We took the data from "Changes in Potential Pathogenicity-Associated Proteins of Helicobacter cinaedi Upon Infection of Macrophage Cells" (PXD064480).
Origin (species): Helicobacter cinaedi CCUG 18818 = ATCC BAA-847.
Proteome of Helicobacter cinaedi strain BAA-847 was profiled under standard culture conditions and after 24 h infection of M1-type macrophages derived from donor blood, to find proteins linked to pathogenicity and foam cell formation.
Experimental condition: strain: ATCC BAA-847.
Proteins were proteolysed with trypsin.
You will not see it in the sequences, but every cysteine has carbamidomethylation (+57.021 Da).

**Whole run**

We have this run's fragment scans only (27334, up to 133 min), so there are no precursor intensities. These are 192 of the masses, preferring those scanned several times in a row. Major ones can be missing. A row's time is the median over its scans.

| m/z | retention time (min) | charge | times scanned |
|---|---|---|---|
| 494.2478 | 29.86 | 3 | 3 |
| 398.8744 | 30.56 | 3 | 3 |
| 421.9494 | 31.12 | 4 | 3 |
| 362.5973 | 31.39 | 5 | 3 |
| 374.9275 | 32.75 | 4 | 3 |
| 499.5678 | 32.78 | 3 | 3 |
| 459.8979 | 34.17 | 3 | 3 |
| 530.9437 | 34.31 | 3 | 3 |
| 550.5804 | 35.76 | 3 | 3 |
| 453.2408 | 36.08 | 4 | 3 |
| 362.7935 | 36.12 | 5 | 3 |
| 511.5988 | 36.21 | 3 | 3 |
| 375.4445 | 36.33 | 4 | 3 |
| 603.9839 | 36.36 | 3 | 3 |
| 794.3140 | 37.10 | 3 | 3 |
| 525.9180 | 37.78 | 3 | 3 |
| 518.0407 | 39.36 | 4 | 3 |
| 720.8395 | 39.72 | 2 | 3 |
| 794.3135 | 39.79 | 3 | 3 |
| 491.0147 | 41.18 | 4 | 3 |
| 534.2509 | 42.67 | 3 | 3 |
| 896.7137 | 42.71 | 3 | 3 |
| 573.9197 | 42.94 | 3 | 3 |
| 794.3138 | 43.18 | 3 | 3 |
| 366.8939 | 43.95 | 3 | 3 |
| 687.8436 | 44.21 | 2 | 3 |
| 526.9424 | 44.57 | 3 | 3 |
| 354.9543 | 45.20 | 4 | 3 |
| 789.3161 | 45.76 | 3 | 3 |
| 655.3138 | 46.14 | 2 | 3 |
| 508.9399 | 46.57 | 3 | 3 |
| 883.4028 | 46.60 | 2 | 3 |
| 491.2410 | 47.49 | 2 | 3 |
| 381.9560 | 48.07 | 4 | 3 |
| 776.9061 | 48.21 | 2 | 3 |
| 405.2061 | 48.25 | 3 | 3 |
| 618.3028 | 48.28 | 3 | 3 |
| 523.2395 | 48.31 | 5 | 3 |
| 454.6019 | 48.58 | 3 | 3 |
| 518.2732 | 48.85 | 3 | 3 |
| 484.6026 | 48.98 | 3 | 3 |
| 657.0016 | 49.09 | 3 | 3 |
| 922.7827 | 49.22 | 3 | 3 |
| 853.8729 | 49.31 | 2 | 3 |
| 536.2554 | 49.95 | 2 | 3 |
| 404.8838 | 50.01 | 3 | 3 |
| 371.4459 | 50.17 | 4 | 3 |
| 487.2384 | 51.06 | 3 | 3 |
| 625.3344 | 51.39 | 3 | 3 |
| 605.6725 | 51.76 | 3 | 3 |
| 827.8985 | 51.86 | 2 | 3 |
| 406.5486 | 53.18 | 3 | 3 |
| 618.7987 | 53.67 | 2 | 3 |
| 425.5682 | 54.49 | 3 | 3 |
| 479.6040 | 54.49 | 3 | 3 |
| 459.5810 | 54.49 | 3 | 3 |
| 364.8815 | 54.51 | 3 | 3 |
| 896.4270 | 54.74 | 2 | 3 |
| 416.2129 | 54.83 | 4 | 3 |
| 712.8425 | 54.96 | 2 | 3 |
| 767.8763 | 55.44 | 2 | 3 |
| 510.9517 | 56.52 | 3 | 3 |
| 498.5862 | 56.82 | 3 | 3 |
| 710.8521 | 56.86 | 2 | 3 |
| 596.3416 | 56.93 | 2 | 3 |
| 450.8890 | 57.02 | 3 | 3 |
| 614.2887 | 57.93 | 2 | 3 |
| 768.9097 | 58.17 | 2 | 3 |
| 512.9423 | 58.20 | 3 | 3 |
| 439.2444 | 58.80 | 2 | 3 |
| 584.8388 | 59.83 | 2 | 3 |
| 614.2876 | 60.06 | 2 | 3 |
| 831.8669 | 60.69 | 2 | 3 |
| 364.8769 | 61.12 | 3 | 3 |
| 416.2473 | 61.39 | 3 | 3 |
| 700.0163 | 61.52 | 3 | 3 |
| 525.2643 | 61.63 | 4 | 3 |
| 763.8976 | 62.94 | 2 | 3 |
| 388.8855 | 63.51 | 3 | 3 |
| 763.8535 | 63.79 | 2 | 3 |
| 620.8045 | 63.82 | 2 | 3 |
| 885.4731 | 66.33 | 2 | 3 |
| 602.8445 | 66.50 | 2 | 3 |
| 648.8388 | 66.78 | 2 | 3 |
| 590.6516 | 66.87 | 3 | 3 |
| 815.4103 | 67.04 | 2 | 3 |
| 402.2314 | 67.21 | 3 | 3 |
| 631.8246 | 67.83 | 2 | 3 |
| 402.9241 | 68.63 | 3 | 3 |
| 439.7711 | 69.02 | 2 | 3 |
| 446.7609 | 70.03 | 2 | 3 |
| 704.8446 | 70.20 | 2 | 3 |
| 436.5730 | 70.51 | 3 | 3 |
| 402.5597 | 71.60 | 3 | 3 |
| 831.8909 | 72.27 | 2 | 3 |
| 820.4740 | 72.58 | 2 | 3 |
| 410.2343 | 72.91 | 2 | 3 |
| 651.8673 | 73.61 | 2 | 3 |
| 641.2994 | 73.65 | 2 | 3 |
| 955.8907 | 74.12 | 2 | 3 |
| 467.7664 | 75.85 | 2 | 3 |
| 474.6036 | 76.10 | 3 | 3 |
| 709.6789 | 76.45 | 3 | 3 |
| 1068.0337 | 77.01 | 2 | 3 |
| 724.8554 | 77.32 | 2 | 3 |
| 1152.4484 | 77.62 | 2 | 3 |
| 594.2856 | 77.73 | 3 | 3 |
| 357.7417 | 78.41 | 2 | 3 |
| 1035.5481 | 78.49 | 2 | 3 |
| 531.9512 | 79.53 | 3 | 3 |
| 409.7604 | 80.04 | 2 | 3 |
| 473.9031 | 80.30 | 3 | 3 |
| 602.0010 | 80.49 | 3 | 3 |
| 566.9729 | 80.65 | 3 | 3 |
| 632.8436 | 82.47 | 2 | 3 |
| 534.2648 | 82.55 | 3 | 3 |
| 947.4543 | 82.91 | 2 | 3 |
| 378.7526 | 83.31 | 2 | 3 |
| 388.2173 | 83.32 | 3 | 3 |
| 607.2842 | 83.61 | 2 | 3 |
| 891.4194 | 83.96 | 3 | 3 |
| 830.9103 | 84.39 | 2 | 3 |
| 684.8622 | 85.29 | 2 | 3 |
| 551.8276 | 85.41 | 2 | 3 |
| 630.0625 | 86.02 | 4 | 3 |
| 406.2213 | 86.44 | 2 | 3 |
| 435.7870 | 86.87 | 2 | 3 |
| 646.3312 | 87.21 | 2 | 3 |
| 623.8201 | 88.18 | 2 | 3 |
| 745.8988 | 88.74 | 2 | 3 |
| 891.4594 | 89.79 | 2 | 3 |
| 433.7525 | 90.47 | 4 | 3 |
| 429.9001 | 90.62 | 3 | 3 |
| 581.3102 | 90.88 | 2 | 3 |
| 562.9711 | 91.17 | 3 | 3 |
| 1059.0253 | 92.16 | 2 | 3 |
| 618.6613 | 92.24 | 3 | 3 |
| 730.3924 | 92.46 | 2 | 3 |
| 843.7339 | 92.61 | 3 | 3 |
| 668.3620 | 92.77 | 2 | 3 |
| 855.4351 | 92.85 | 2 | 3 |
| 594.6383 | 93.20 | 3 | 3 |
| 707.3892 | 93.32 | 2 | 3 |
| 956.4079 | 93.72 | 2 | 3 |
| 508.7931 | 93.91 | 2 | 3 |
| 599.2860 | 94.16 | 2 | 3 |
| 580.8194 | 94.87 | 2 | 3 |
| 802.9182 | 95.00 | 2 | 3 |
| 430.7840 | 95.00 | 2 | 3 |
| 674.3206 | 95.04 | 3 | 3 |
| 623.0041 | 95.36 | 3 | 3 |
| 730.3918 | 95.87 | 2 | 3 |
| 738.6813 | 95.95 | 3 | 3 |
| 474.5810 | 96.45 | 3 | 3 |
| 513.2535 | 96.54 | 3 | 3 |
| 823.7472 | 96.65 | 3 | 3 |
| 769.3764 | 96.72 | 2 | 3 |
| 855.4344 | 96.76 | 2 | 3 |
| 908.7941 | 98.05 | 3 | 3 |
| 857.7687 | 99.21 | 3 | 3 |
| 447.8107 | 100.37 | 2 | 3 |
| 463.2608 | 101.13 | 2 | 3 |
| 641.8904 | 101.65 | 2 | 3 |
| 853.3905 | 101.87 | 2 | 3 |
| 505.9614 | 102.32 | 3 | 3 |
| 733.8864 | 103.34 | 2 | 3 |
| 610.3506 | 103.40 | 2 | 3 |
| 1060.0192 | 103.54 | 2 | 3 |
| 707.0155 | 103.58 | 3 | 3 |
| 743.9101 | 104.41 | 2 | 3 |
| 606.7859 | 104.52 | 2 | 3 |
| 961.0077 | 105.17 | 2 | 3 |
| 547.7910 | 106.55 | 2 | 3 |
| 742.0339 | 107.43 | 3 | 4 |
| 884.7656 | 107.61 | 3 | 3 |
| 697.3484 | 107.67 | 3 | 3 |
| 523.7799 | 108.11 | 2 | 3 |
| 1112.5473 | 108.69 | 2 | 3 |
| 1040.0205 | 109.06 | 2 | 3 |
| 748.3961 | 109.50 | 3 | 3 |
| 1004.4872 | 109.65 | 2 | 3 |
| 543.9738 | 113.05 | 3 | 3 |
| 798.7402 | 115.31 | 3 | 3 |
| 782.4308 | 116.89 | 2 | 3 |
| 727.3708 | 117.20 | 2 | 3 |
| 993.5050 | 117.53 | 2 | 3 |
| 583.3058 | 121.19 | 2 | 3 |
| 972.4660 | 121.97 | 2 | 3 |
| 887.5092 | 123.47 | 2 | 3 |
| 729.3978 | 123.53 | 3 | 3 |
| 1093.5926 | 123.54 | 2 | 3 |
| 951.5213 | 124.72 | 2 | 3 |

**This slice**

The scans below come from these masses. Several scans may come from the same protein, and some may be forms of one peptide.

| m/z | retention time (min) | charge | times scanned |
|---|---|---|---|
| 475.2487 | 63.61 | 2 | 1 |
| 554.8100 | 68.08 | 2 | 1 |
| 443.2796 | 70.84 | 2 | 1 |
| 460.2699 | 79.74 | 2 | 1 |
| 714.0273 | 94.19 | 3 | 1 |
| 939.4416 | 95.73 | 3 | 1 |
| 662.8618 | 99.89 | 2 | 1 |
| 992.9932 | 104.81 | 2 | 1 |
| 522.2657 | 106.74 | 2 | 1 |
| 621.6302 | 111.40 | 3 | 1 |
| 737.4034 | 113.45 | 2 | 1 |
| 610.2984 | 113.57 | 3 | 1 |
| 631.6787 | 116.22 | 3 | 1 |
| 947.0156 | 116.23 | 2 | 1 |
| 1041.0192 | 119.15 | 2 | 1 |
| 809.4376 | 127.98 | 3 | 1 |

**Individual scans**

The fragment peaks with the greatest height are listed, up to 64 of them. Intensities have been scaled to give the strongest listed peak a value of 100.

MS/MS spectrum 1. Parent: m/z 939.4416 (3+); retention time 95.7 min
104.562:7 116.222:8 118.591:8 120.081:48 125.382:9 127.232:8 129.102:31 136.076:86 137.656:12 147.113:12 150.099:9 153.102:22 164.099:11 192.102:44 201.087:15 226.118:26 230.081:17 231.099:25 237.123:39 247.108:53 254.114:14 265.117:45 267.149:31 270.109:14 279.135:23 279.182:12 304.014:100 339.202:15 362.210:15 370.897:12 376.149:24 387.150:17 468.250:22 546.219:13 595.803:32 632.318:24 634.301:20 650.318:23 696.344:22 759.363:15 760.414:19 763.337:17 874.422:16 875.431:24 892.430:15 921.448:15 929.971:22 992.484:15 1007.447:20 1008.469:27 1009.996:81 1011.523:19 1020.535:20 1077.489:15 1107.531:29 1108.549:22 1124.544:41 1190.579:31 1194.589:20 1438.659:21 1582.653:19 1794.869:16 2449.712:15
Best match: YTESSPMPQLEIDESSPYKNELEK via the M+2 peak
Estimated probability: 90%
From: Endoribonuclease YbeY (ybeY, A0AAI8QI46)
Peak labels:
104.562 7 ?
116.222 8 ?
118.591 8 ?
120.081 48 ?
125.382 9 ?
127.232 8 ?
129.102 31 y1-H2O
136.076 86 imm(Y)
137.656 12 ?
147.113 12 y1
150.099 9 ?
153.102 22 ?
164.099 11 ?
192.102 44 ?
201.087 15 ?
226.118 26 ?
230.081 17 ?
231.099 25 ?
237.123 39 a2
247.108 53 b2-H2O
254.114 14 ?
265.117 45 b2
267.149 31 ?
270.109 14 ?
279.135 23 ?
279.182 12 ?
304.014 100 ?
339.202 15 int. PQL
362.210 15 ?
370.897 12 ?
376.149 24 b3-H2O
387.150 17 ?
468.250 22 ?
546.219 13 ?
595.803 32 ?
632.318 24 y5
634.301 20 ?
650.318 23 ?
696.344 22 ?
759.363 15 ?
760.414 19 y6
763.337 17 ?
874.422 16 ?
875.431 24 ?
892.430 15 ?
921.448 15 ?
929.971 22 ?
992.484 15 ?
1007.447 20 ?
1008.469 27 ?
1009.996 81 y17(2+)
1011.523 19 ?
1020.535 20 y8
1077.489 15 ?
1107.531 29 ?
1108.549 22 ?
1124.544 41 ?
1190.579 31 ?
1194.589 20 y10
1438.659 21 y12
1582.653 19 ?
1794.869 16 ?
2449.712 15 ?

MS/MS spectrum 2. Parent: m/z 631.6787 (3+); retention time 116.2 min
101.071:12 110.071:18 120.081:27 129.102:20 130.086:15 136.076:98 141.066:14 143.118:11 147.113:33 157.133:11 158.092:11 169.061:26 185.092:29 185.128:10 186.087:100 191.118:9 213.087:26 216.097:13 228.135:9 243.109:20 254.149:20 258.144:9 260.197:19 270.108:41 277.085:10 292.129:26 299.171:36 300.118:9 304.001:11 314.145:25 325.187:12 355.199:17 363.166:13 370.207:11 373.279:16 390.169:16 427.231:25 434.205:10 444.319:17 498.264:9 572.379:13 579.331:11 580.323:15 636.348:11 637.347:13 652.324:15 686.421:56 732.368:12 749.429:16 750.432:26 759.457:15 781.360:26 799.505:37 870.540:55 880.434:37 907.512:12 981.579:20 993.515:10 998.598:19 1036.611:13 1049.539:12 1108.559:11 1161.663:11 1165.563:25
Best match: ANIAFSGAYQAINQALLK
Estimated probability: 99%
From: Phosphatidylglycerol lysyltransferase C-terminal domain-containing protein (HCBAA847_0502, A0AAI8MLC9)
Peak labels:
101.071 12 imm(Q)
110.071 18 ?
120.081 27 imm(F)
129.102 20 y1-H2O
130.086 15 y1-NH3
136.076 98 imm(Y)
141.066 14 ?
143.118 11 ?
147.113 33 y1
157.133 11 int. IA-CO
158.092 11 a2
169.061 26 b2-NH3
185.092 29 ?
185.128 10 int. IA
186.087 100 b2
191.118 9 ?
213.087 26 ?
216.097 13 int. SGA
228.135 9 int. NI
243.109 20 int. NQ
254.149 20 ?
258.144 9 ?
260.197 19 y2
270.108 41 ?
277.085 10 ?
292.129 26 int. YQ
299.171 36 b3
300.118 9 ?
304.001 11 ?
314.145 25 int. NQA
325.187 12 ?
355.199 17 ?
363.166 13 int. AYQ
370.207 11 b4
373.279 16 y3
390.169 16 ?
427.231 25 int. QAIN
434.205 10 int. AYQA
444.319 17 y4
498.264 9 ?
572.379 13 y5
579.331 11 ?
580.323 15 ?
636.348 11 ?
637.347 13 ?
652.324 15 ?
686.421 56 y6
732.368 12 b8
749.429 16 ?
750.432 26 ?
759.457 15 ?
781.360 26 ?
799.505 37 y7
870.540 55 y8
880.434 37 ?
907.512 12 ?
981.579 20 y9-NH3
993.515 10 ?
998.598 19 y9
1036.611 13 ?
1049.539 12 ?
1108.559 11 ?
1161.663 11 y10
1165.563 25 ?

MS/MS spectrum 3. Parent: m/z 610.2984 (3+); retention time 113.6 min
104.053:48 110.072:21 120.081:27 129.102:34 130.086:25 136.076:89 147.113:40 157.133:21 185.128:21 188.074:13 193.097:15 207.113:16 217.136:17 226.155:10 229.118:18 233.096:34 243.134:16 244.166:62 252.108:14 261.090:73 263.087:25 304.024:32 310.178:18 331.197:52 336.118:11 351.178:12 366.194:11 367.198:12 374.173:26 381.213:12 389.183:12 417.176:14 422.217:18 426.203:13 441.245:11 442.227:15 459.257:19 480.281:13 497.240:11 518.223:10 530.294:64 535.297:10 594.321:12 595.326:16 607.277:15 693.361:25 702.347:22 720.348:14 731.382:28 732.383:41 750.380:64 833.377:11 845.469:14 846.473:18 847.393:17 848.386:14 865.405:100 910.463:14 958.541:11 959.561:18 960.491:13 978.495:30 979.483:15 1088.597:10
Best match: IATSFAEMLDGYAQSPK
Estimated probability: 99%
From: GTP cyclohydrolase 1 (folE, A0ABN0BBA7)
Peak labels:
104.053 48 imm(M)
110.072 21 ?
120.081 27 imm(F)
129.102 34 y1-H2O
130.086 25 y1-NH3
136.076 89 imm(Y)
147.113 40 y1
157.133 21 a2
185.128 21 b2
188.074 13 ?
193.097 15 ?
207.113 16 ?
217.136 17 ?
226.155 10 y2-H2O
229.118 18 int. LD
233.096 34 int. EM-CO
243.134 16 ?
244.166 62 y2
252.108 14 ?
261.090 73 int. EM
263.087 25 ?
304.024 32 ?
310.178 18 ?
331.197 52 y3
336.118 11 int. DGY
351.178 12 ?
366.194 11 ?
367.198 12 ?
374.173 26 int. EML
381.213 12 ?
389.183 12 ?
417.176 14 ?
422.217 18 ?
426.203 13 ?
441.245 11 y4-H2O
442.227 15 y4-NH3
459.257 19 y4
480.281 13 ?
497.240 11 ?
518.223 10 ?
530.294 64 y5
535.297 10 ?
594.321 12 ?
595.326 16 ?
607.277 15 ?
693.361 25 y6
702.347 22 b7-H2O
720.348 14 b7
731.382 28 ?
732.383 41 ?
750.380 64 y7
833.377 11 b8-H2O
845.469 14 ?
846.473 18 ?
847.393 17 y8-H2O
848.386 14 y8-NH3
865.405 100 y8
910.463 14 ?
958.541 11 ?
959.561 18 ?
960.491 13 ?
978.495 30 y9
979.483 15 ?
1088.597 10 ?

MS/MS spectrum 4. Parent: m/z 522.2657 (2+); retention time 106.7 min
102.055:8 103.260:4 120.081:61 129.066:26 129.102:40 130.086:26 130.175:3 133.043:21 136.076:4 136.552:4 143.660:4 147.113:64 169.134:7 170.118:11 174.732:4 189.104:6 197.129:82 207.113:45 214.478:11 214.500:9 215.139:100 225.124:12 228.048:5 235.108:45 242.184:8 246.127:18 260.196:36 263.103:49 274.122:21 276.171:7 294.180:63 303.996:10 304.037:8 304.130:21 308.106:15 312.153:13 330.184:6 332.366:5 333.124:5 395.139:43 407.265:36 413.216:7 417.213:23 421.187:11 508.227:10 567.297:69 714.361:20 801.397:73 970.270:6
Best match: EISFCIFK
Estimated probability: 99%
From: Phosphatidylglycerol lysyltransferase C-terminal domain-containing protein (HCBAA847_0502, A0AAI8MLC9)
Peak labels:
102.055 8 a1
103.260 4 ?
120.081 61 imm(F)
129.066 26 ?
129.102 40 y1-H2O
130.086 26 y1-NH3
130.175 3 ?
133.043 21 imm(C(cam))
136.076 4 ?
136.552 4 ?
143.660 4 ?
147.113 64 y1
169.134 7 ?
170.118 11 ?
174.732 4 ?
189.104 6 ?
197.129 82 ?
207.113 45 int. SF-CO
214.478 11 ?
214.500 9 ?
215.139 100 a2
225.124 12 b2-H2O
228.048 5 ?
235.108 45 int. SF
242.184 8 ?
246.127 18 int. CI-CO
260.196 36 ?
263.103 49 ?
274.122 21 int. CI
276.171 7 y2-H2O
294.180 63 y2
303.996 10 ?
304.037 8 ?
304.130 21 ?
308.106 15 int. FC
312.153 13 b3-H2O
330.184 6 ?
332.366 5 ?
333.124 5 ?
395.139 43 int. SFC
407.265 36 y3
413.216 7 ?
417.213 23 ?
421.187 11 ?
508.227 10 ?
567.297 69 y4
714.361 20 y5
801.397 73 y6
970.270 6 ?

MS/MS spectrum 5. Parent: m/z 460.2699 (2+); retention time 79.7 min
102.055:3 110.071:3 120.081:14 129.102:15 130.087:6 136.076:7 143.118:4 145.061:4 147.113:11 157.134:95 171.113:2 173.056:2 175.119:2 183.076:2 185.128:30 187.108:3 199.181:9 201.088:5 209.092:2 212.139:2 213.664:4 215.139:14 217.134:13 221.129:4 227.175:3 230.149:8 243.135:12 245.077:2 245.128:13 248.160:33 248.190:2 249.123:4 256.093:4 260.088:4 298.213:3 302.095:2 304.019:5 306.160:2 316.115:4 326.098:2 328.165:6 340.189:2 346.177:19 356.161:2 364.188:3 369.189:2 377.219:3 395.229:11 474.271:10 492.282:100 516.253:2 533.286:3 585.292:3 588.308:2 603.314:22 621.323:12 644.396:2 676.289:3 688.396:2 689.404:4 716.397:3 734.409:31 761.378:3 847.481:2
Best match: ALLEPFTK via the M+1 peak
Estimated probability: 99%
From: Phosphatidylglycerol lysyltransferase C-terminal domain-containing protein (HCBAA847_0502, A0AAI8MLC9)
Peak labels:
102.055 3 imm(E)
110.071 3 ?
120.081 14 imm(F)
129.102 15 y1-H2O
130.087 6 y1-NH3
136.076 7 ?
143.118 4 ?
145.061 4 ?
147.113 11 y1
157.134 95 a2
171.113 2 ?
173.056 2 ?
175.119 2 ?
183.076 2 ?
185.128 30 b2
187.108 3 ?
199.181 9 int. LL-CO
201.088 5 ?
209.092 2 ?
212.139 2 ?
213.664 4 ?
215.139 14 int. LE-CO
217.134 13 int. PF-CO
221.129 4 int. FT-CO
227.175 3 int. LL
230.149 8 y2-H2O
243.135 12 int. LE
245.077 2 ?
245.128 13 int. PF
248.160 33 y2
248.190 2 ?
249.123 4 int. FT
256.093 4 ?
260.088 4 ?
298.213 3 b3
302.095 2 ?
304.019 5 ?
306.160 2 ?
316.115 4 ?
326.098 2 ?
328.165 6 int. PFT-H2O
340.189 2 int. LEP
346.177 19 int. PFT
356.161 2 ?
364.188 3 ?
369.189 2 ?
377.219 3 y3-H2O
395.229 11 y3
474.271 10 y4-H2O
492.282 100 y4
516.253 2 ?
533.286 3 ?
585.292 3 ?
588.308 2 ?
603.314 22 y5-H2O
621.323 12 y5
644.396 2 ?
676.289 3 ?
688.396 2 ?
689.404 4 ?
716.397 3 y6-H2O
734.409 31 y6
761.378 3 ?
847.481 2 ?

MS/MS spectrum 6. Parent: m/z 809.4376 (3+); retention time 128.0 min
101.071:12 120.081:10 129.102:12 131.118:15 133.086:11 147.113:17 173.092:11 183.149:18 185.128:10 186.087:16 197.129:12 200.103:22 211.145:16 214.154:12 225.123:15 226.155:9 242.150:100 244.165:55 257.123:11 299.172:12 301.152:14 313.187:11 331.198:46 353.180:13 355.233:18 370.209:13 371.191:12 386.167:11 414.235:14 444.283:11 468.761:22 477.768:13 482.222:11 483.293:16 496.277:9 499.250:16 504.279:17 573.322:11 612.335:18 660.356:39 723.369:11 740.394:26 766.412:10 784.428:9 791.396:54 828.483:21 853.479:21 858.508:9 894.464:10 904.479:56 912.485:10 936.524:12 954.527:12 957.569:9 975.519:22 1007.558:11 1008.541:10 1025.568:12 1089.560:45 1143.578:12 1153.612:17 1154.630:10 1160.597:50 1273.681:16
Best match: LQIQEQLTAQIANALMSELSPK
Estimated probability: 99%
From: GTP cyclohydrolase 1 (folE, A0ABN0BBA7)
Peak labels:
101.071 12 imm(Q)
120.081 10 ?
129.102 12 y1-H2O
131.118 15 ?
133.086 11 ?
147.113 17 y1
173.092 11 int. TA
183.149 18 ?
185.128 10 int. IA
186.087 16 int. AN
197.129 12 ?
200.103 22 int. AQ
211.145 16 ?
214.154 12 a2
225.123 15 b2-NH3
226.155 9 y2-H2O
242.150 100 b2
244.165 55 y2
257.123 11 int. ANA
299.172 12 int. IAN
301.152 14 int. TAQ
313.187 11 y3-H2O
331.198 46 y3
353.180 13 int. IQE-H2O
355.233 18 b3
370.209 13 int. QIQ
371.191 12 int. IQE
386.167 11 int. QEQ
414.235 14 int. QLTA
444.283 11 y4
468.761 22 ?
477.768 13 ?
482.222 11 ?
483.293 16 b4
496.277 9 ?
499.250 16 int. QIQE
504.279 17 ?
573.322 11 y5
612.335 18 b5
660.356 39 y6
723.369 11 b6-NH3
740.394 26 b6
766.412 10 ?
784.428 9 ?
791.396 54 y7
828.483 21 ?
853.479 21 b7
858.508 9 ?
894.464 10 ?
904.479 56 y8
912.485 10 ?
936.524 12 ?
954.527 12 b8
957.569 9 ?
975.519 22 y9
1007.558 11 b9-H2O
1008.541 10 b9-NH3
1025.568 12 b9
1089.560 45 y10
1143.578 12 y11-NH3
1153.612 17 b10
1154.630 10 ?
1160.597 50 y11
1273.681 16 y12

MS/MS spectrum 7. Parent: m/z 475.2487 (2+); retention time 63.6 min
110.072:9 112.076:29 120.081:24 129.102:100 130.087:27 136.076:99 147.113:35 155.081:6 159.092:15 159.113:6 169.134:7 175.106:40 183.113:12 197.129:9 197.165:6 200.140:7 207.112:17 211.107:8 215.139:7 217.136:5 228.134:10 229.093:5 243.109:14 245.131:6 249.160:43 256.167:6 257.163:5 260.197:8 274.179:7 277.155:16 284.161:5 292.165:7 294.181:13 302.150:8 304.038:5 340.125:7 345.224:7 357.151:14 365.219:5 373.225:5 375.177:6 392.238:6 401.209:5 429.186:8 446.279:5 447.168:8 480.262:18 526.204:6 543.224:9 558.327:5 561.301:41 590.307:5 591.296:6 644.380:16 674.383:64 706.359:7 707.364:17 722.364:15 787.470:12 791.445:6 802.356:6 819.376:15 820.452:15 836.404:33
Best match: INNQWFK
Estimated probability: 99%
From: Phosphatidylglycerol lysyltransferase C-terminal domain-containing protein (HCBAA847_0502, A0AAI8MLC9)
Peak labels:
110.072 9 ?
112.076 29 ?
120.081 24 imm(F)
129.102 100 y1-H2O
130.087 27 y1-NH3
136.076 99 ?
147.113 35 y1
155.081 6 ?
159.092 15 imm(W)
159.113 6 ?
169.134 7 ?
175.106 40 ?
183.113 12 ?
197.129 9 ?
197.165 6 ?
200.140 7 a2
207.112 17 ?
211.107 8 b2-NH3
215.139 7 ?
217.136 5 ?
228.134 10 b2
229.093 5 ?
243.109 14 ?
245.131 6 ?
249.160 43 ?
256.167 6 ?
257.163 5 ?
260.197 8 ?
274.179 7 ?
277.155 16 y2-NH3
284.161 5 ?
292.165 7 ?
294.181 13 y2
302.150 8 ?
304.038 5 ?
340.125 7 ?
345.224 7 ?
357.151 14 int. NNQ
365.219 5 ?
373.225 5 ?
375.177 6 ?
392.238 6 ?
401.209 5 ?
429.186 8 int. NQW
446.279 5 ?
447.168 8 ?
480.262 18 y3
526.204 6 ?
543.224 9 ?
558.327 5 ?
561.301 41 ?
590.307 5 y4-H2O
591.296 6 y4-NH3
644.380 16 ?
674.383 64 ?
706.359 7 ?
707.364 17 ?
722.364 15 y5
787.470 12 ?
791.445 6 ?
802.356 6 ?
819.376 15 y6-NH3
820.452 15 ?
836.404 33 y6

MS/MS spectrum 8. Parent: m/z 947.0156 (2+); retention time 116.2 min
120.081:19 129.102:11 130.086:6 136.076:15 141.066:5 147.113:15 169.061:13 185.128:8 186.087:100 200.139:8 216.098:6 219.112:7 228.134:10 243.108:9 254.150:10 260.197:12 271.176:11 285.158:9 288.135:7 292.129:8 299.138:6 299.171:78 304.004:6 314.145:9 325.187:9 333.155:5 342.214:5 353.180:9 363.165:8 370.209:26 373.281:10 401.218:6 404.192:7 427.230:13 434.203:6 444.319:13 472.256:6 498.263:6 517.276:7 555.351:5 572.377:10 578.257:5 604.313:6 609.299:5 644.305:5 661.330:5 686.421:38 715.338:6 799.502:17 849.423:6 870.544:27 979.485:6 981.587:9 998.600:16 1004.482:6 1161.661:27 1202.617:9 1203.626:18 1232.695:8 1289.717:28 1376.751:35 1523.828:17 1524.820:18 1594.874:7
Same neutral mass as scan 2, in a different charge state and at about the same time. Shared peaks include scan 2's y3, y4, y5, y6, y7, y8, y9 and y10.
Best match: ANIAFSGAYQAINQALLK
Estimated probability: 99%
From: Phosphatidylglycerol lysyltransferase C-terminal domain-containing protein (HCBAA847_0502, A0AAI8MLC9)
Peak labels:
120.081 19 imm(F)
129.102 11 y1-H2O
130.086 6 y1-NH3
136.076 15 imm(Y)
141.066 5 ?
147.113 15 y1
169.061 13 b2-NH3
185.128 8 int. IA
186.087 100 b2
200.139 8 int. NI-CO
216.098 6 int. SGA
219.112 7 int. AF
228.134 10 int. NI
243.108 9 int. NQ
254.150 10 ?
260.197 12 y2
271.176 11 a3
285.158 9 ?
288.135 7 ?
292.129 8 int. YQ
299.138 6 ?
299.171 78 b3
304.004 6 ?
314.145 9 int. NQA
325.187 9 ?
333.155 5 ?
342.214 5 a4
353.180 9 b4-NH3
363.165 8 int. AYQ
370.209 26 b4
373.281 10 y3
401.218 6 ?
404.192 7 ?
427.230 13 int. QAIN
434.203 6 int. AYQA
444.319 13 y4
472.256 6 ?
498.263 6 ?
517.276 7 b5
555.351 5 y5-NH3
572.377 10 y5
578.257 5 ?
604.313 6 b6
609.299 5 ?
644.305 5 b7-NH3
661.330 5 b7
686.421 38 y6
715.338 6 b8-NH3
799.502 17 y7
849.423 6 ?
870.544 27 y8
979.485 6 ?
981.587 9 ?
998.600 16 y9
1004.482 6 ?
1161.661 27 y10
1202.617 9 ?
1203.626 18 ?
1232.695 8 y11
1289.717 28 y12
1376.751 35 y13
1523.828 17 y14
1524.820 18 y14 iso1
1594.874 7 ?

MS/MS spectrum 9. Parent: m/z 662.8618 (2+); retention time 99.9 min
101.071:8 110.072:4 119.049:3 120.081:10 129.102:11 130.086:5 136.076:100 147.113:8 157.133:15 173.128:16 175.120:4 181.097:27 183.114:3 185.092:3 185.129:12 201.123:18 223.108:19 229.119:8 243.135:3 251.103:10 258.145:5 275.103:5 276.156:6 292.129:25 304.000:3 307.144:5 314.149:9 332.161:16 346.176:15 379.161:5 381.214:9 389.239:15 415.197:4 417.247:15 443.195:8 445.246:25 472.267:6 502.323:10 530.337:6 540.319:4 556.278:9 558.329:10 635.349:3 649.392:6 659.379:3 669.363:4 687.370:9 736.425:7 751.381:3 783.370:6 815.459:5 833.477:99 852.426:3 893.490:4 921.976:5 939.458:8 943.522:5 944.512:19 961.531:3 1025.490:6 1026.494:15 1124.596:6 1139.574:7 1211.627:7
Best match: LSYQPSFLLEK
Estimated probability: 99%
From: Phosphatidylglycerol lysyltransferase C-terminal domain-containing protein (HCBAA847_0502, A0AAI8MLC9)
Peak labels:
101.071 8 imm(Q)
110.072 4 ?
119.049 3 ?
120.081 10 imm(F)
129.102 11 y1-H2O
130.086 5 y1-NH3
136.076 100 imm(Y)
147.113 8 y1
157.133 15 ?
173.128 16 a2
175.120 4 ?
181.097 27 ?
183.114 3 b2-H2O
185.092 3 int. PS
185.129 12 ?
201.123 18 b2
223.108 19 int. SY-CO
229.119 8 ?
243.135 3 int. LE
251.103 10 int. SY
258.145 5 y2-H2O
275.103 5 ?
276.156 6 y2
292.129 25 int. YQ
304.000 3 ?
307.144 5 ?
314.149 9 int. PSF-H2O
332.161 16 int. PSF
346.176 15 b3-H2O
379.161 5 int. SYQ
381.214 9 ?
389.239 15 y3
415.197 4 ?
417.247 15 ?
443.195 8 ?
445.246 25 int. PSFL
472.267 6 y8-H2O(2+)
502.323 10 y4
530.337 6 ?
540.319 4 ?
556.278 9 ?
558.329 10 int. PSFLL
635.349 3 ?
649.392 6 y5
659.379 3 ?
669.363 4 ?
687.370 9 int. PSFLLE
736.425 7 y6
751.381 3 ?
783.370 6 ?
815.459 5 y7-H2O
833.477 99 y7
852.426 3 ?
893.490 4 ?
921.976 5 ?
939.458 8 ?
943.522 5 y8-H2O
944.512 19 y8-NH3
961.531 3 y8
1025.490 6 ?
1026.494 15 ?
1124.596 6 y9
1139.574 7 ?
1211.627 7 y10

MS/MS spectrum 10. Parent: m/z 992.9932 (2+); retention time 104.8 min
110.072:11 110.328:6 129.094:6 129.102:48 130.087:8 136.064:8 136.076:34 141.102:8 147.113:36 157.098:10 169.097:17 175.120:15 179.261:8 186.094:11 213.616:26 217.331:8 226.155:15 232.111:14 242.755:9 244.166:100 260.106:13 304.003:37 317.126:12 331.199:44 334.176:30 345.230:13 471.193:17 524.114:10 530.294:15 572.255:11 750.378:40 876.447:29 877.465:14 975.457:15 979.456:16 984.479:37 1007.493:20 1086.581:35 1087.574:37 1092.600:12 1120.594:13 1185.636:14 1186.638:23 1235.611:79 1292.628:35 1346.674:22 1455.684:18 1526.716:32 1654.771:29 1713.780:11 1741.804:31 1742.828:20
Against scan 3, this peptide measures about 156.10 Da heavier. The peaks in common include scan 3's y1, y2, y3, y5 and y7. Moved by the same mass: that scan's b7 to 876.45 (b8 here).
Best match: RIATSFAEMLDGYAQSPK
Estimated probability: 99%
From: GTP cyclohydrolase 1 (folE, A0ABN0BBA7)
Peak labels:
110.072 11 ?
110.328 6 ?
129.094 6 ?
129.102 48 y1-H2O
130.087 8 y1-NH3
136.064 8 ?
136.076 34 imm(Y)
141.102 8 ?
147.113 36 y1
157.098 10 ?
169.097 17 ?
175.120 15 ?
179.261 8 ?
186.094 11 ?
213.616 26 ?
217.331 8 ?
226.155 15 y2-H2O
232.111 14 ?
242.755 9 ?
244.166 100 y2
260.106 13 ?
304.003 37 ?
317.126 12 ?
331.199 44 y3
334.176 30 ?
345.230 13 ?
471.193 17 ?
524.114 10 ?
530.294 15 y5
572.255 11 ?
750.378 40 y7
876.447 29 b8
877.465 14 ?
975.457 15 ?
979.456 16 ?
984.479 37 parent-NH3(2+)
1007.493 20 b9
1086.581 35 ?
1087.574 37 ?
1092.600 12 ?
1120.594 13 b10
1185.636 14 ?
1186.638 23 ?
1235.611 79 b11
1292.628 35 b12
1346.674 22 ?
1455.684 18 b13
1526.716 32 b14
1654.771 29 b15
1713.780 11 ?
1741.804 31 b16
1742.828 20 ?

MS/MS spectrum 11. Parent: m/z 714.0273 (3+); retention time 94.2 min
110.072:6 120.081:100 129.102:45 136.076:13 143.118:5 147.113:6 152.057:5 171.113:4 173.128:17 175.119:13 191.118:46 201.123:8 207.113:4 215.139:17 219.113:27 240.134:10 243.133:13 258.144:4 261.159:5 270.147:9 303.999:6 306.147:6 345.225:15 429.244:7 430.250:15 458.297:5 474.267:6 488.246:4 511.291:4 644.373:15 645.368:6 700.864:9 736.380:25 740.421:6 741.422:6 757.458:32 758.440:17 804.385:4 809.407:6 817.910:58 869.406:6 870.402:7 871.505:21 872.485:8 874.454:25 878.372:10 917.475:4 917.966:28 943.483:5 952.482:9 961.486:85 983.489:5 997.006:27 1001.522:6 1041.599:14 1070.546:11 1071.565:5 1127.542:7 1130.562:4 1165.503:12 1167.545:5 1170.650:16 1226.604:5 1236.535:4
Best match: FASSLYANREEDLGIEGLR
Estimated probability: 99%
From: Phosphatidylglycerol lysyltransferase C-terminal domain-containing protein (HCBAA847_0502, A0AAI8MLC9)
Peak labels:
110.072 6 ?
120.081 100 imm(F)
129.102 45 ?
136.076 13 imm(Y)
143.118 5 int. LG-CO
147.113 6 ?
152.057 5 ?
171.113 4 int. LG
173.128 17 int. SL-CO
175.119 13 y1
191.118 46 a2
201.123 8 int. SL
207.113 4 ?
215.139 17 int. IE-CO
219.113 27 b2
240.134 10 ?
243.133 13 int. IE
258.144 4 ?
261.159 5 ?
270.147 9 ?
303.999 6 ?
306.147 6 b3
345.225 15 y3
429.244 7 ?
430.250 15 ?
458.297 5 ?
474.267 6 y4
488.246 4 b5-H2O
511.291 4 ?
644.373 15 y6
645.368 6 ?
700.864 9 y12(2+)
736.380 25 y13(2+)
740.421 6 ?
741.422 6 ?
757.458 32 y7
758.440 17 ?
804.385 4 ?
809.407 6 ?
817.910 58 y14(2+)
869.406 6 ?
870.402 7 ?
871.505 21 ?
872.485 8 y8
874.454 25 y15(2+)
878.372 10 ?
917.475 4 ?
917.966 28 y16(2+)
943.483 5 ?
952.482 9 y17-H2O(2+)
961.486 85 y17(2+)
983.489 5 b18(2+)
997.006 27 y18(2+)
1001.522 6 y9
1041.599 14 ?
1070.546 11 ?
1071.565 5 ?
1127.542 7 ?
1130.562 4 y10
1165.503 12 ?
1167.545 5 ?
1170.650 16 ?
1226.604 5 ?
1236.535 4 ?

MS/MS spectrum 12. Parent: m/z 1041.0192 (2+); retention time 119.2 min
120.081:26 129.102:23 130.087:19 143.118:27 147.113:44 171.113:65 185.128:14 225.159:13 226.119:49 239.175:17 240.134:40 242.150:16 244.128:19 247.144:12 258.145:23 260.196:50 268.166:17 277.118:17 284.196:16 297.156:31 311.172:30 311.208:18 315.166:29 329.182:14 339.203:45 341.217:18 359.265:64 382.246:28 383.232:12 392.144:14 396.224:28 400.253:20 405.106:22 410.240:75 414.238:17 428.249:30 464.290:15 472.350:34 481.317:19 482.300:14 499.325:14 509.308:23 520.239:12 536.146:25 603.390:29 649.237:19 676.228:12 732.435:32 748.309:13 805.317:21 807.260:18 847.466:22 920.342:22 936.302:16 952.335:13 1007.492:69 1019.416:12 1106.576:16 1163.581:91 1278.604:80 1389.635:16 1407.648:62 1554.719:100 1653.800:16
Best match: VALGSVFEDGVCDEMIVLK
Estimated probability: 99%
From: GTP cyclohydrolase 1 (folE, A0ABN0BBA7)
Peak labels:
120.081 26 imm(F)
129.102 23 y1-H2O
130.087 19 y1-NH3
143.118 27 a2
147.113 44 y1
171.113 65 b2
185.128 14 int. AL
225.159 13 ?
226.119 49 int. GSV-H2O
239.175 17 ?
240.134 40 int. LGS-H2O
242.150 16 int. ALG
244.128 19 int. GSV
247.144 12 int. VF
258.145 23 int. LGS
260.196 50 y2
268.166 17 ?
277.118 17 int. FE
284.196 16 b3
297.156 31 ?
311.172 30 ?
311.208 18 ?
315.166 29 ?
329.182 14 int. ALGS
339.203 45 ?
341.217 18 b4
359.265 64 y3
382.246 28 ?
383.232 12 ?
392.144 14 int. FED
396.224 28 ?
400.253 20 a5
405.106 22 int. CDE
410.240 75 b5-H2O
414.238 17 ?
428.249 30 b5
464.290 15 ?
472.350 34 y4
481.317 19 ?
482.300 14 ?
499.325 14 ?
509.308 23 b6-H2O
520.239 12 ?
536.146 25 int. CDEM
603.390 29 y5
649.237 19 ?
676.228 12 ?
732.435 32 y6
748.309 13 ?
805.317 21 ?
807.260 18 ?
847.466 22 y7
920.342 22 ?
936.302 16 ?
952.335 13 ?
1007.492 69 y8
1019.416 12 ?
1106.576 16 ?
1163.581 91 y10
1278.604 80 y11
1389.635 16 y12-H2O
1407.648 62 y12
1554.719 100 y13
1653.800 16 y14

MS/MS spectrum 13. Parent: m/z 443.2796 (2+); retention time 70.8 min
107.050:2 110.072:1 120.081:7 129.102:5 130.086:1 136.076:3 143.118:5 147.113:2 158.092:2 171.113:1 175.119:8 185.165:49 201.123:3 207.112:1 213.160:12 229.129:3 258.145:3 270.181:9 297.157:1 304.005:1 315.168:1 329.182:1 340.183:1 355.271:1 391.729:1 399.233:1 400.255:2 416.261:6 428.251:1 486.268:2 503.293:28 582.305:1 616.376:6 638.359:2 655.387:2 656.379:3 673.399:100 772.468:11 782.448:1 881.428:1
Best match: LVGISGLAR
Estimated probability: 99%
From: GTP cyclohydrolase 1 (folE, A0ABN0BBA7)
Peak labels:
107.050 2 ?
110.072 1 ?
120.081 7 ?
129.102 5 ?
130.086 1 ?
136.076 3 ?
143.118 5 int. GI-CO
147.113 2 ?
158.092 2 y1-NH3
171.113 1 int. GI
175.119 8 y1
185.165 49 a2
201.123 3 int. IS
207.112 1 ?
213.160 12 b2
229.129 3 y2-NH3
258.145 3 int. GIS
270.181 9 b3
297.157 1 ?
304.005 1 ?
315.168 1 int. GISG
329.182 1 int. SGLA
340.183 1 ?
355.271 1 ?
391.729 1 ?
399.233 1 y4-NH3
400.255 2 ?
416.261 6 y4
428.251 1 ?
486.268 2 y5-NH3
503.293 28 y5
582.305 1 ?
616.376 6 y6
638.359 2 ?
655.387 2 y7-H2O
656.379 3 y7-NH3
673.399 100 y7
772.468 11 y8
782.448 1 ?
881.428 1 ?

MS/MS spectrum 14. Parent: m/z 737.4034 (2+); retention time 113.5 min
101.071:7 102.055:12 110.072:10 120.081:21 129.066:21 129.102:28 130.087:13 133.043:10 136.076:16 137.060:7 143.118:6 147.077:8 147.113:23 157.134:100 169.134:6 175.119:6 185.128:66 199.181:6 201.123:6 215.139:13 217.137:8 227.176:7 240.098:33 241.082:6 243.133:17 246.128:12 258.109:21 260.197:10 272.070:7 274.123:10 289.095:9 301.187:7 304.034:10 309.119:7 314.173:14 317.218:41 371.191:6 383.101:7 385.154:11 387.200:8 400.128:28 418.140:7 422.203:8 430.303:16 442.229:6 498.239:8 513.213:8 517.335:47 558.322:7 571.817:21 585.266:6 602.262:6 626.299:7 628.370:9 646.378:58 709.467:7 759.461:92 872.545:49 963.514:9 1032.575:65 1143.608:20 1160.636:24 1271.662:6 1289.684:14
Best match: ALEQCIIESIGLK
Estimated probability: 99%
From: Endoribonuclease YbeY (ybeY, A0AAI8QI46)
Peak labels:
101.071 7 imm(Q)
102.055 12 imm(E)
110.072 10 ?
120.081 21 ?
129.066 21 ?
129.102 28 y1-H2O
130.087 13 y1-NH3
133.043 10 imm(C(cam))
136.076 16 ?
137.060 7 ?
143.118 6 ?
147.077 8 ?
147.113 23 y1
157.134 100 a2
169.134 6 ?
175.119 6 ?
185.128 66 b2
199.181 6 int. II-CO
201.123 6 int. SI
215.139 13 int. LE-CO
217.137 8 ?
227.176 7 int. II
240.098 33 int. EQ-H2O
241.082 6 ?
243.133 17 int. LE
246.128 12 int. CI-CO
258.109 21 int. EQ
260.197 10 y2
272.070 7 ?
274.123 10 int. CI
289.095 9 int. QC
301.187 7 ?
304.034 10 ?
309.119 7 ?
314.173 14 b3
317.218 41 y3
371.191 6 int. LEQ
383.101 7 ?
385.154 11 ?
387.200 8 ?
400.128 28 int. EQC-H2O
418.140 7 int. EQC
422.203 8 ?
430.303 16 y4
442.229 6 b4
498.239 8 ?
513.213 8 ?
517.335 47 y5
558.322 7 ?
571.817 21 y10-H2O(2+)
585.266 6 ?
602.262 6 b5
626.299 7 ?
628.370 9 y6-H2O
646.378 58 y6
709.467 7 ?
759.461 92 y7
872.545 49 y8
963.514 9 ?
1032.575 65 y9
1143.608 20 y10-NH3
1160.636 24 y10
1271.662 6 y11-H2O
1289.684 14 y11

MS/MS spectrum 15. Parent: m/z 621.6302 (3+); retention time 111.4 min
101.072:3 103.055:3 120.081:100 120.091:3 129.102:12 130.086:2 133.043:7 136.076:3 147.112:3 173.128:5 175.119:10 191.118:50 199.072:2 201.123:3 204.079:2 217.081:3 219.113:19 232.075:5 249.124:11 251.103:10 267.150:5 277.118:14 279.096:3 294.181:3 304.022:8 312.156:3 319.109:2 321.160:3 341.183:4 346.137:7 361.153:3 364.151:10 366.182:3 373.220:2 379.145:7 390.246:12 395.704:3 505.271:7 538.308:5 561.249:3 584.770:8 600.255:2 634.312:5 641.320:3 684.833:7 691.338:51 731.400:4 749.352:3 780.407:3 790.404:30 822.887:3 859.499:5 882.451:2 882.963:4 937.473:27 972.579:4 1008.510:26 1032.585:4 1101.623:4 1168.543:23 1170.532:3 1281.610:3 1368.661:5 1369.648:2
Best match: AFFESLCAFVGEDSKR
Estimated probability: 99%
From: GTP cyclohydrolase 1 (folE, A0ABN0BBA7)
Peak labels:
101.072 3 ?
103.055 3 ?
120.081 100 imm(F)
120.091 3 ?
129.102 12 ?
130.086 2 ?
133.043 7 imm(C(cam))
136.076 3 ?
147.112 3 ?
173.128 5 int. SL-CO
175.119 10 y1
191.118 50 a2
199.072 2 int. ES-H2O
201.123 3 int. SL
204.079 2 int. CA-CO
217.081 3 int. ES
219.113 19 b2
232.075 5 int. CA
249.124 11 int. FE-CO
251.103 10 ?
267.150 5 ?
277.118 14 int. FE
279.096 3 ?
294.181 3 ?
304.022 8 ?
312.156 3 ?
319.109 2 ?
321.160 3 ?
341.183 4 ?
346.137 7 int. FES-H2O
361.153 3 int. SLC
364.151 10 int. FES
366.182 3 b3
373.220 2 y3-NH3
379.145 7 int. CAF
390.246 12 y3
395.704 3 y7(2+)
505.271 7 y4
538.308 5 ?
561.249 3 ?
584.770 8 y10(2+)
600.255 2 ?
634.312 5 y5
641.320 3 y11(2+)
684.833 7 y12(2+)
691.338 51 y6
731.400 4 ?
749.352 3 y13(2+)
780.407 3 ?
790.404 30 y7
822.887 3 y14(2+)
859.499 5 ?
882.451 2 ?
882.963 4 ?
937.473 27 y8
972.579 4 ?
1008.510 26 y9
1032.585 4 ?
1101.623 4 ?
1168.543 23 y10
1170.532 3 ?
1281.610 3 y11
1368.661 5 y12
1369.648 2 ?
Apparently also in the isolation window: VGFDTELELKDTLNIR (3+), giving 731.40 -> y6, 859.50 -> y7, 972.58 -> y8, 1101.62 -> y9

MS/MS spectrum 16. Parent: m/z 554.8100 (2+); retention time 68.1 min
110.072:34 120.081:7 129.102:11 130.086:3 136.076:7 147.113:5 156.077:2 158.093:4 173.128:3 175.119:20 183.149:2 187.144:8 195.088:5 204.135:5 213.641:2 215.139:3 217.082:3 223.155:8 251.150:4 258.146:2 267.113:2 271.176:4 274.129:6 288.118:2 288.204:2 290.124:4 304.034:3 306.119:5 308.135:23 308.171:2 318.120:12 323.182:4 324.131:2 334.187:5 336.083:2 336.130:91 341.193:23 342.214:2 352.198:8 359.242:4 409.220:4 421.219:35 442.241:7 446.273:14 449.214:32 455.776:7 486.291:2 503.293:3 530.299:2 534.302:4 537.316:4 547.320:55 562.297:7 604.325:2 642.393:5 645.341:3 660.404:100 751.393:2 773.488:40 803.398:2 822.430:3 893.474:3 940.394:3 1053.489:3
Best match: (pyro)-QSHIITSALR
Estimated probability: 99%
From: GTP cyclohydrolase 1 (folE, A0ABN0BBA7)
Peak labels:
110.072 34 imm(H)
120.081 7 ?
129.102 11 ?
130.086 3 ?
136.076 7 ?
147.113 5 ?
156.077 2 ?
158.093 4 y1-NH3
173.128 3 ?
175.119 20 y1
183.149 2 ?
187.144 8 int. IT-CO
195.088 5 ?
204.135 5 ?
213.641 2 ?
215.139 3 int. IT
217.082 3 ?
223.155 8 int. HI-CO
251.150 4 int. HI
258.146 2 ?
267.113 2 ?
271.176 4 y2-NH3
274.129 6 ?
288.118 2 ?
288.204 2 y2
290.124 4 ?
304.034 3 ?
306.119 5 ?
308.135 23 a3
308.171 2 ?
318.120 12 b3-H2O
323.182 4 ?
324.131 2 ?
334.187 5 ?
336.083 2 ?
336.130 91 b3
341.193 23 ?
342.214 2 y3-NH3
352.198 8 ?
359.242 4 y3
409.220 4 ?
421.219 35 a4
442.241 7 ?
446.273 14 y4
449.214 32 b4
455.776 7 y8(2+)
486.291 2 ?
503.293 3 ?
530.299 2 y5-NH3
534.302 4 a5
537.316 4 ?
547.320 55 y5
562.297 7 b5
604.325 2 ?
642.393 5 y6-H2O
645.341 3 b6-H2O
660.404 100 y6
751.393 2 ?
773.488 40 y7
803.398 2 b8-H2O
822.430 3 ?
893.474 3 ?
940.394 3 ?
1053.489 3 ?

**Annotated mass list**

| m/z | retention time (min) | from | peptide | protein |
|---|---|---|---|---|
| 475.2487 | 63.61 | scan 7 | INNQWFK | Phosphatidylglycerol lysyltransferase C-terminal domain-containing protein (A0AAI8MLC9) |
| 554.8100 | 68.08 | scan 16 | (pyro)-QSHIITSALR | folE |
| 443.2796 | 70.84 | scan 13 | LVGISGLAR | folE |
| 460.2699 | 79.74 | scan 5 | ALLEPFTK via the M+1 peak | Phosphatidylglycerol lysyltransferase C-terminal domain-containing protein (A0AAI8MLC9) |
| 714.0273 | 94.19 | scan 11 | FASSLYANREEDLGIEGLR | Phosphatidylglycerol lysyltransferase C-terminal domain-containing protein (A0AAI8MLC9) |
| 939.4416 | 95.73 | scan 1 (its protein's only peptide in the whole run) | YTESSPMPQLEIDESSPYKNELEK via the M+2 peak | ybeY (rests on one peptide) |
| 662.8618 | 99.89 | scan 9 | LSYQPSFLLEK | Phosphatidylglycerol lysyltransferase C-terminal domain-containing protein (A0AAI8MLC9) |
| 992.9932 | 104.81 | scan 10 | RIATSFAEMLDGYAQSPK | folE |
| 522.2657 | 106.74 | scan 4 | EISFCIFK | Phosphatidylglycerol lysyltransferase C-terminal domain-containing protein (A0AAI8MLC9) |
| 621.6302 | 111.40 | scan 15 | AFFESLCAFVGEDSKR | folE |
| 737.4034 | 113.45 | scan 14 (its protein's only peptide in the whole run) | ALEQCIIESIGLK | ybeY (rests on one peptide) |
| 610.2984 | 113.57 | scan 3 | IATSFAEMLDGYAQSPK | folE |
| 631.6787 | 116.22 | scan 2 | ANIAFSGAYQAINQALLK | Phosphatidylglycerol lysyltransferase C-terminal domain-containing protein (A0AAI8MLC9) |
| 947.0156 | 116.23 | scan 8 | ANIAFSGAYQAINQALLK | Phosphatidylglycerol lysyltransferase C-terminal domain-containing protein (A0AAI8MLC9) |
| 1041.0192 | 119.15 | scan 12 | VALGSVFEDGVCDEMIVLK | folE |
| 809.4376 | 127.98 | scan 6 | LQIQEQLTAQIANALMSELSPK | folE |

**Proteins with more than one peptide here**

- Scans 1 and 14: 2 peptides of Endoribonuclease YbeY (ybeY, A0AAI8QI46). These scans cover residues 5-28 and 163-175 of its 202 residues.
- Scans 2, 4, 5, 7, 8, 9 and 11: 6 peptides of Phosphatidylglycerol lysyltransferase C-terminal domain-containing protein (HCBAA847_0502, A0AAI8MLC9). These scans cover residues 16-23, 45-52, 175-181, 251-268, 271-289 and 293-303 of its 310 residues.
- Scans 3, 6, 10, 12, 13, 15 and 16: 7 peptides of GTP cyclohydrolase 1 (folE, A0ABN0BBA7). These scans cover residues 17-32, 41-77, 106-114, 123-144 and 165-174 of its 194 residues.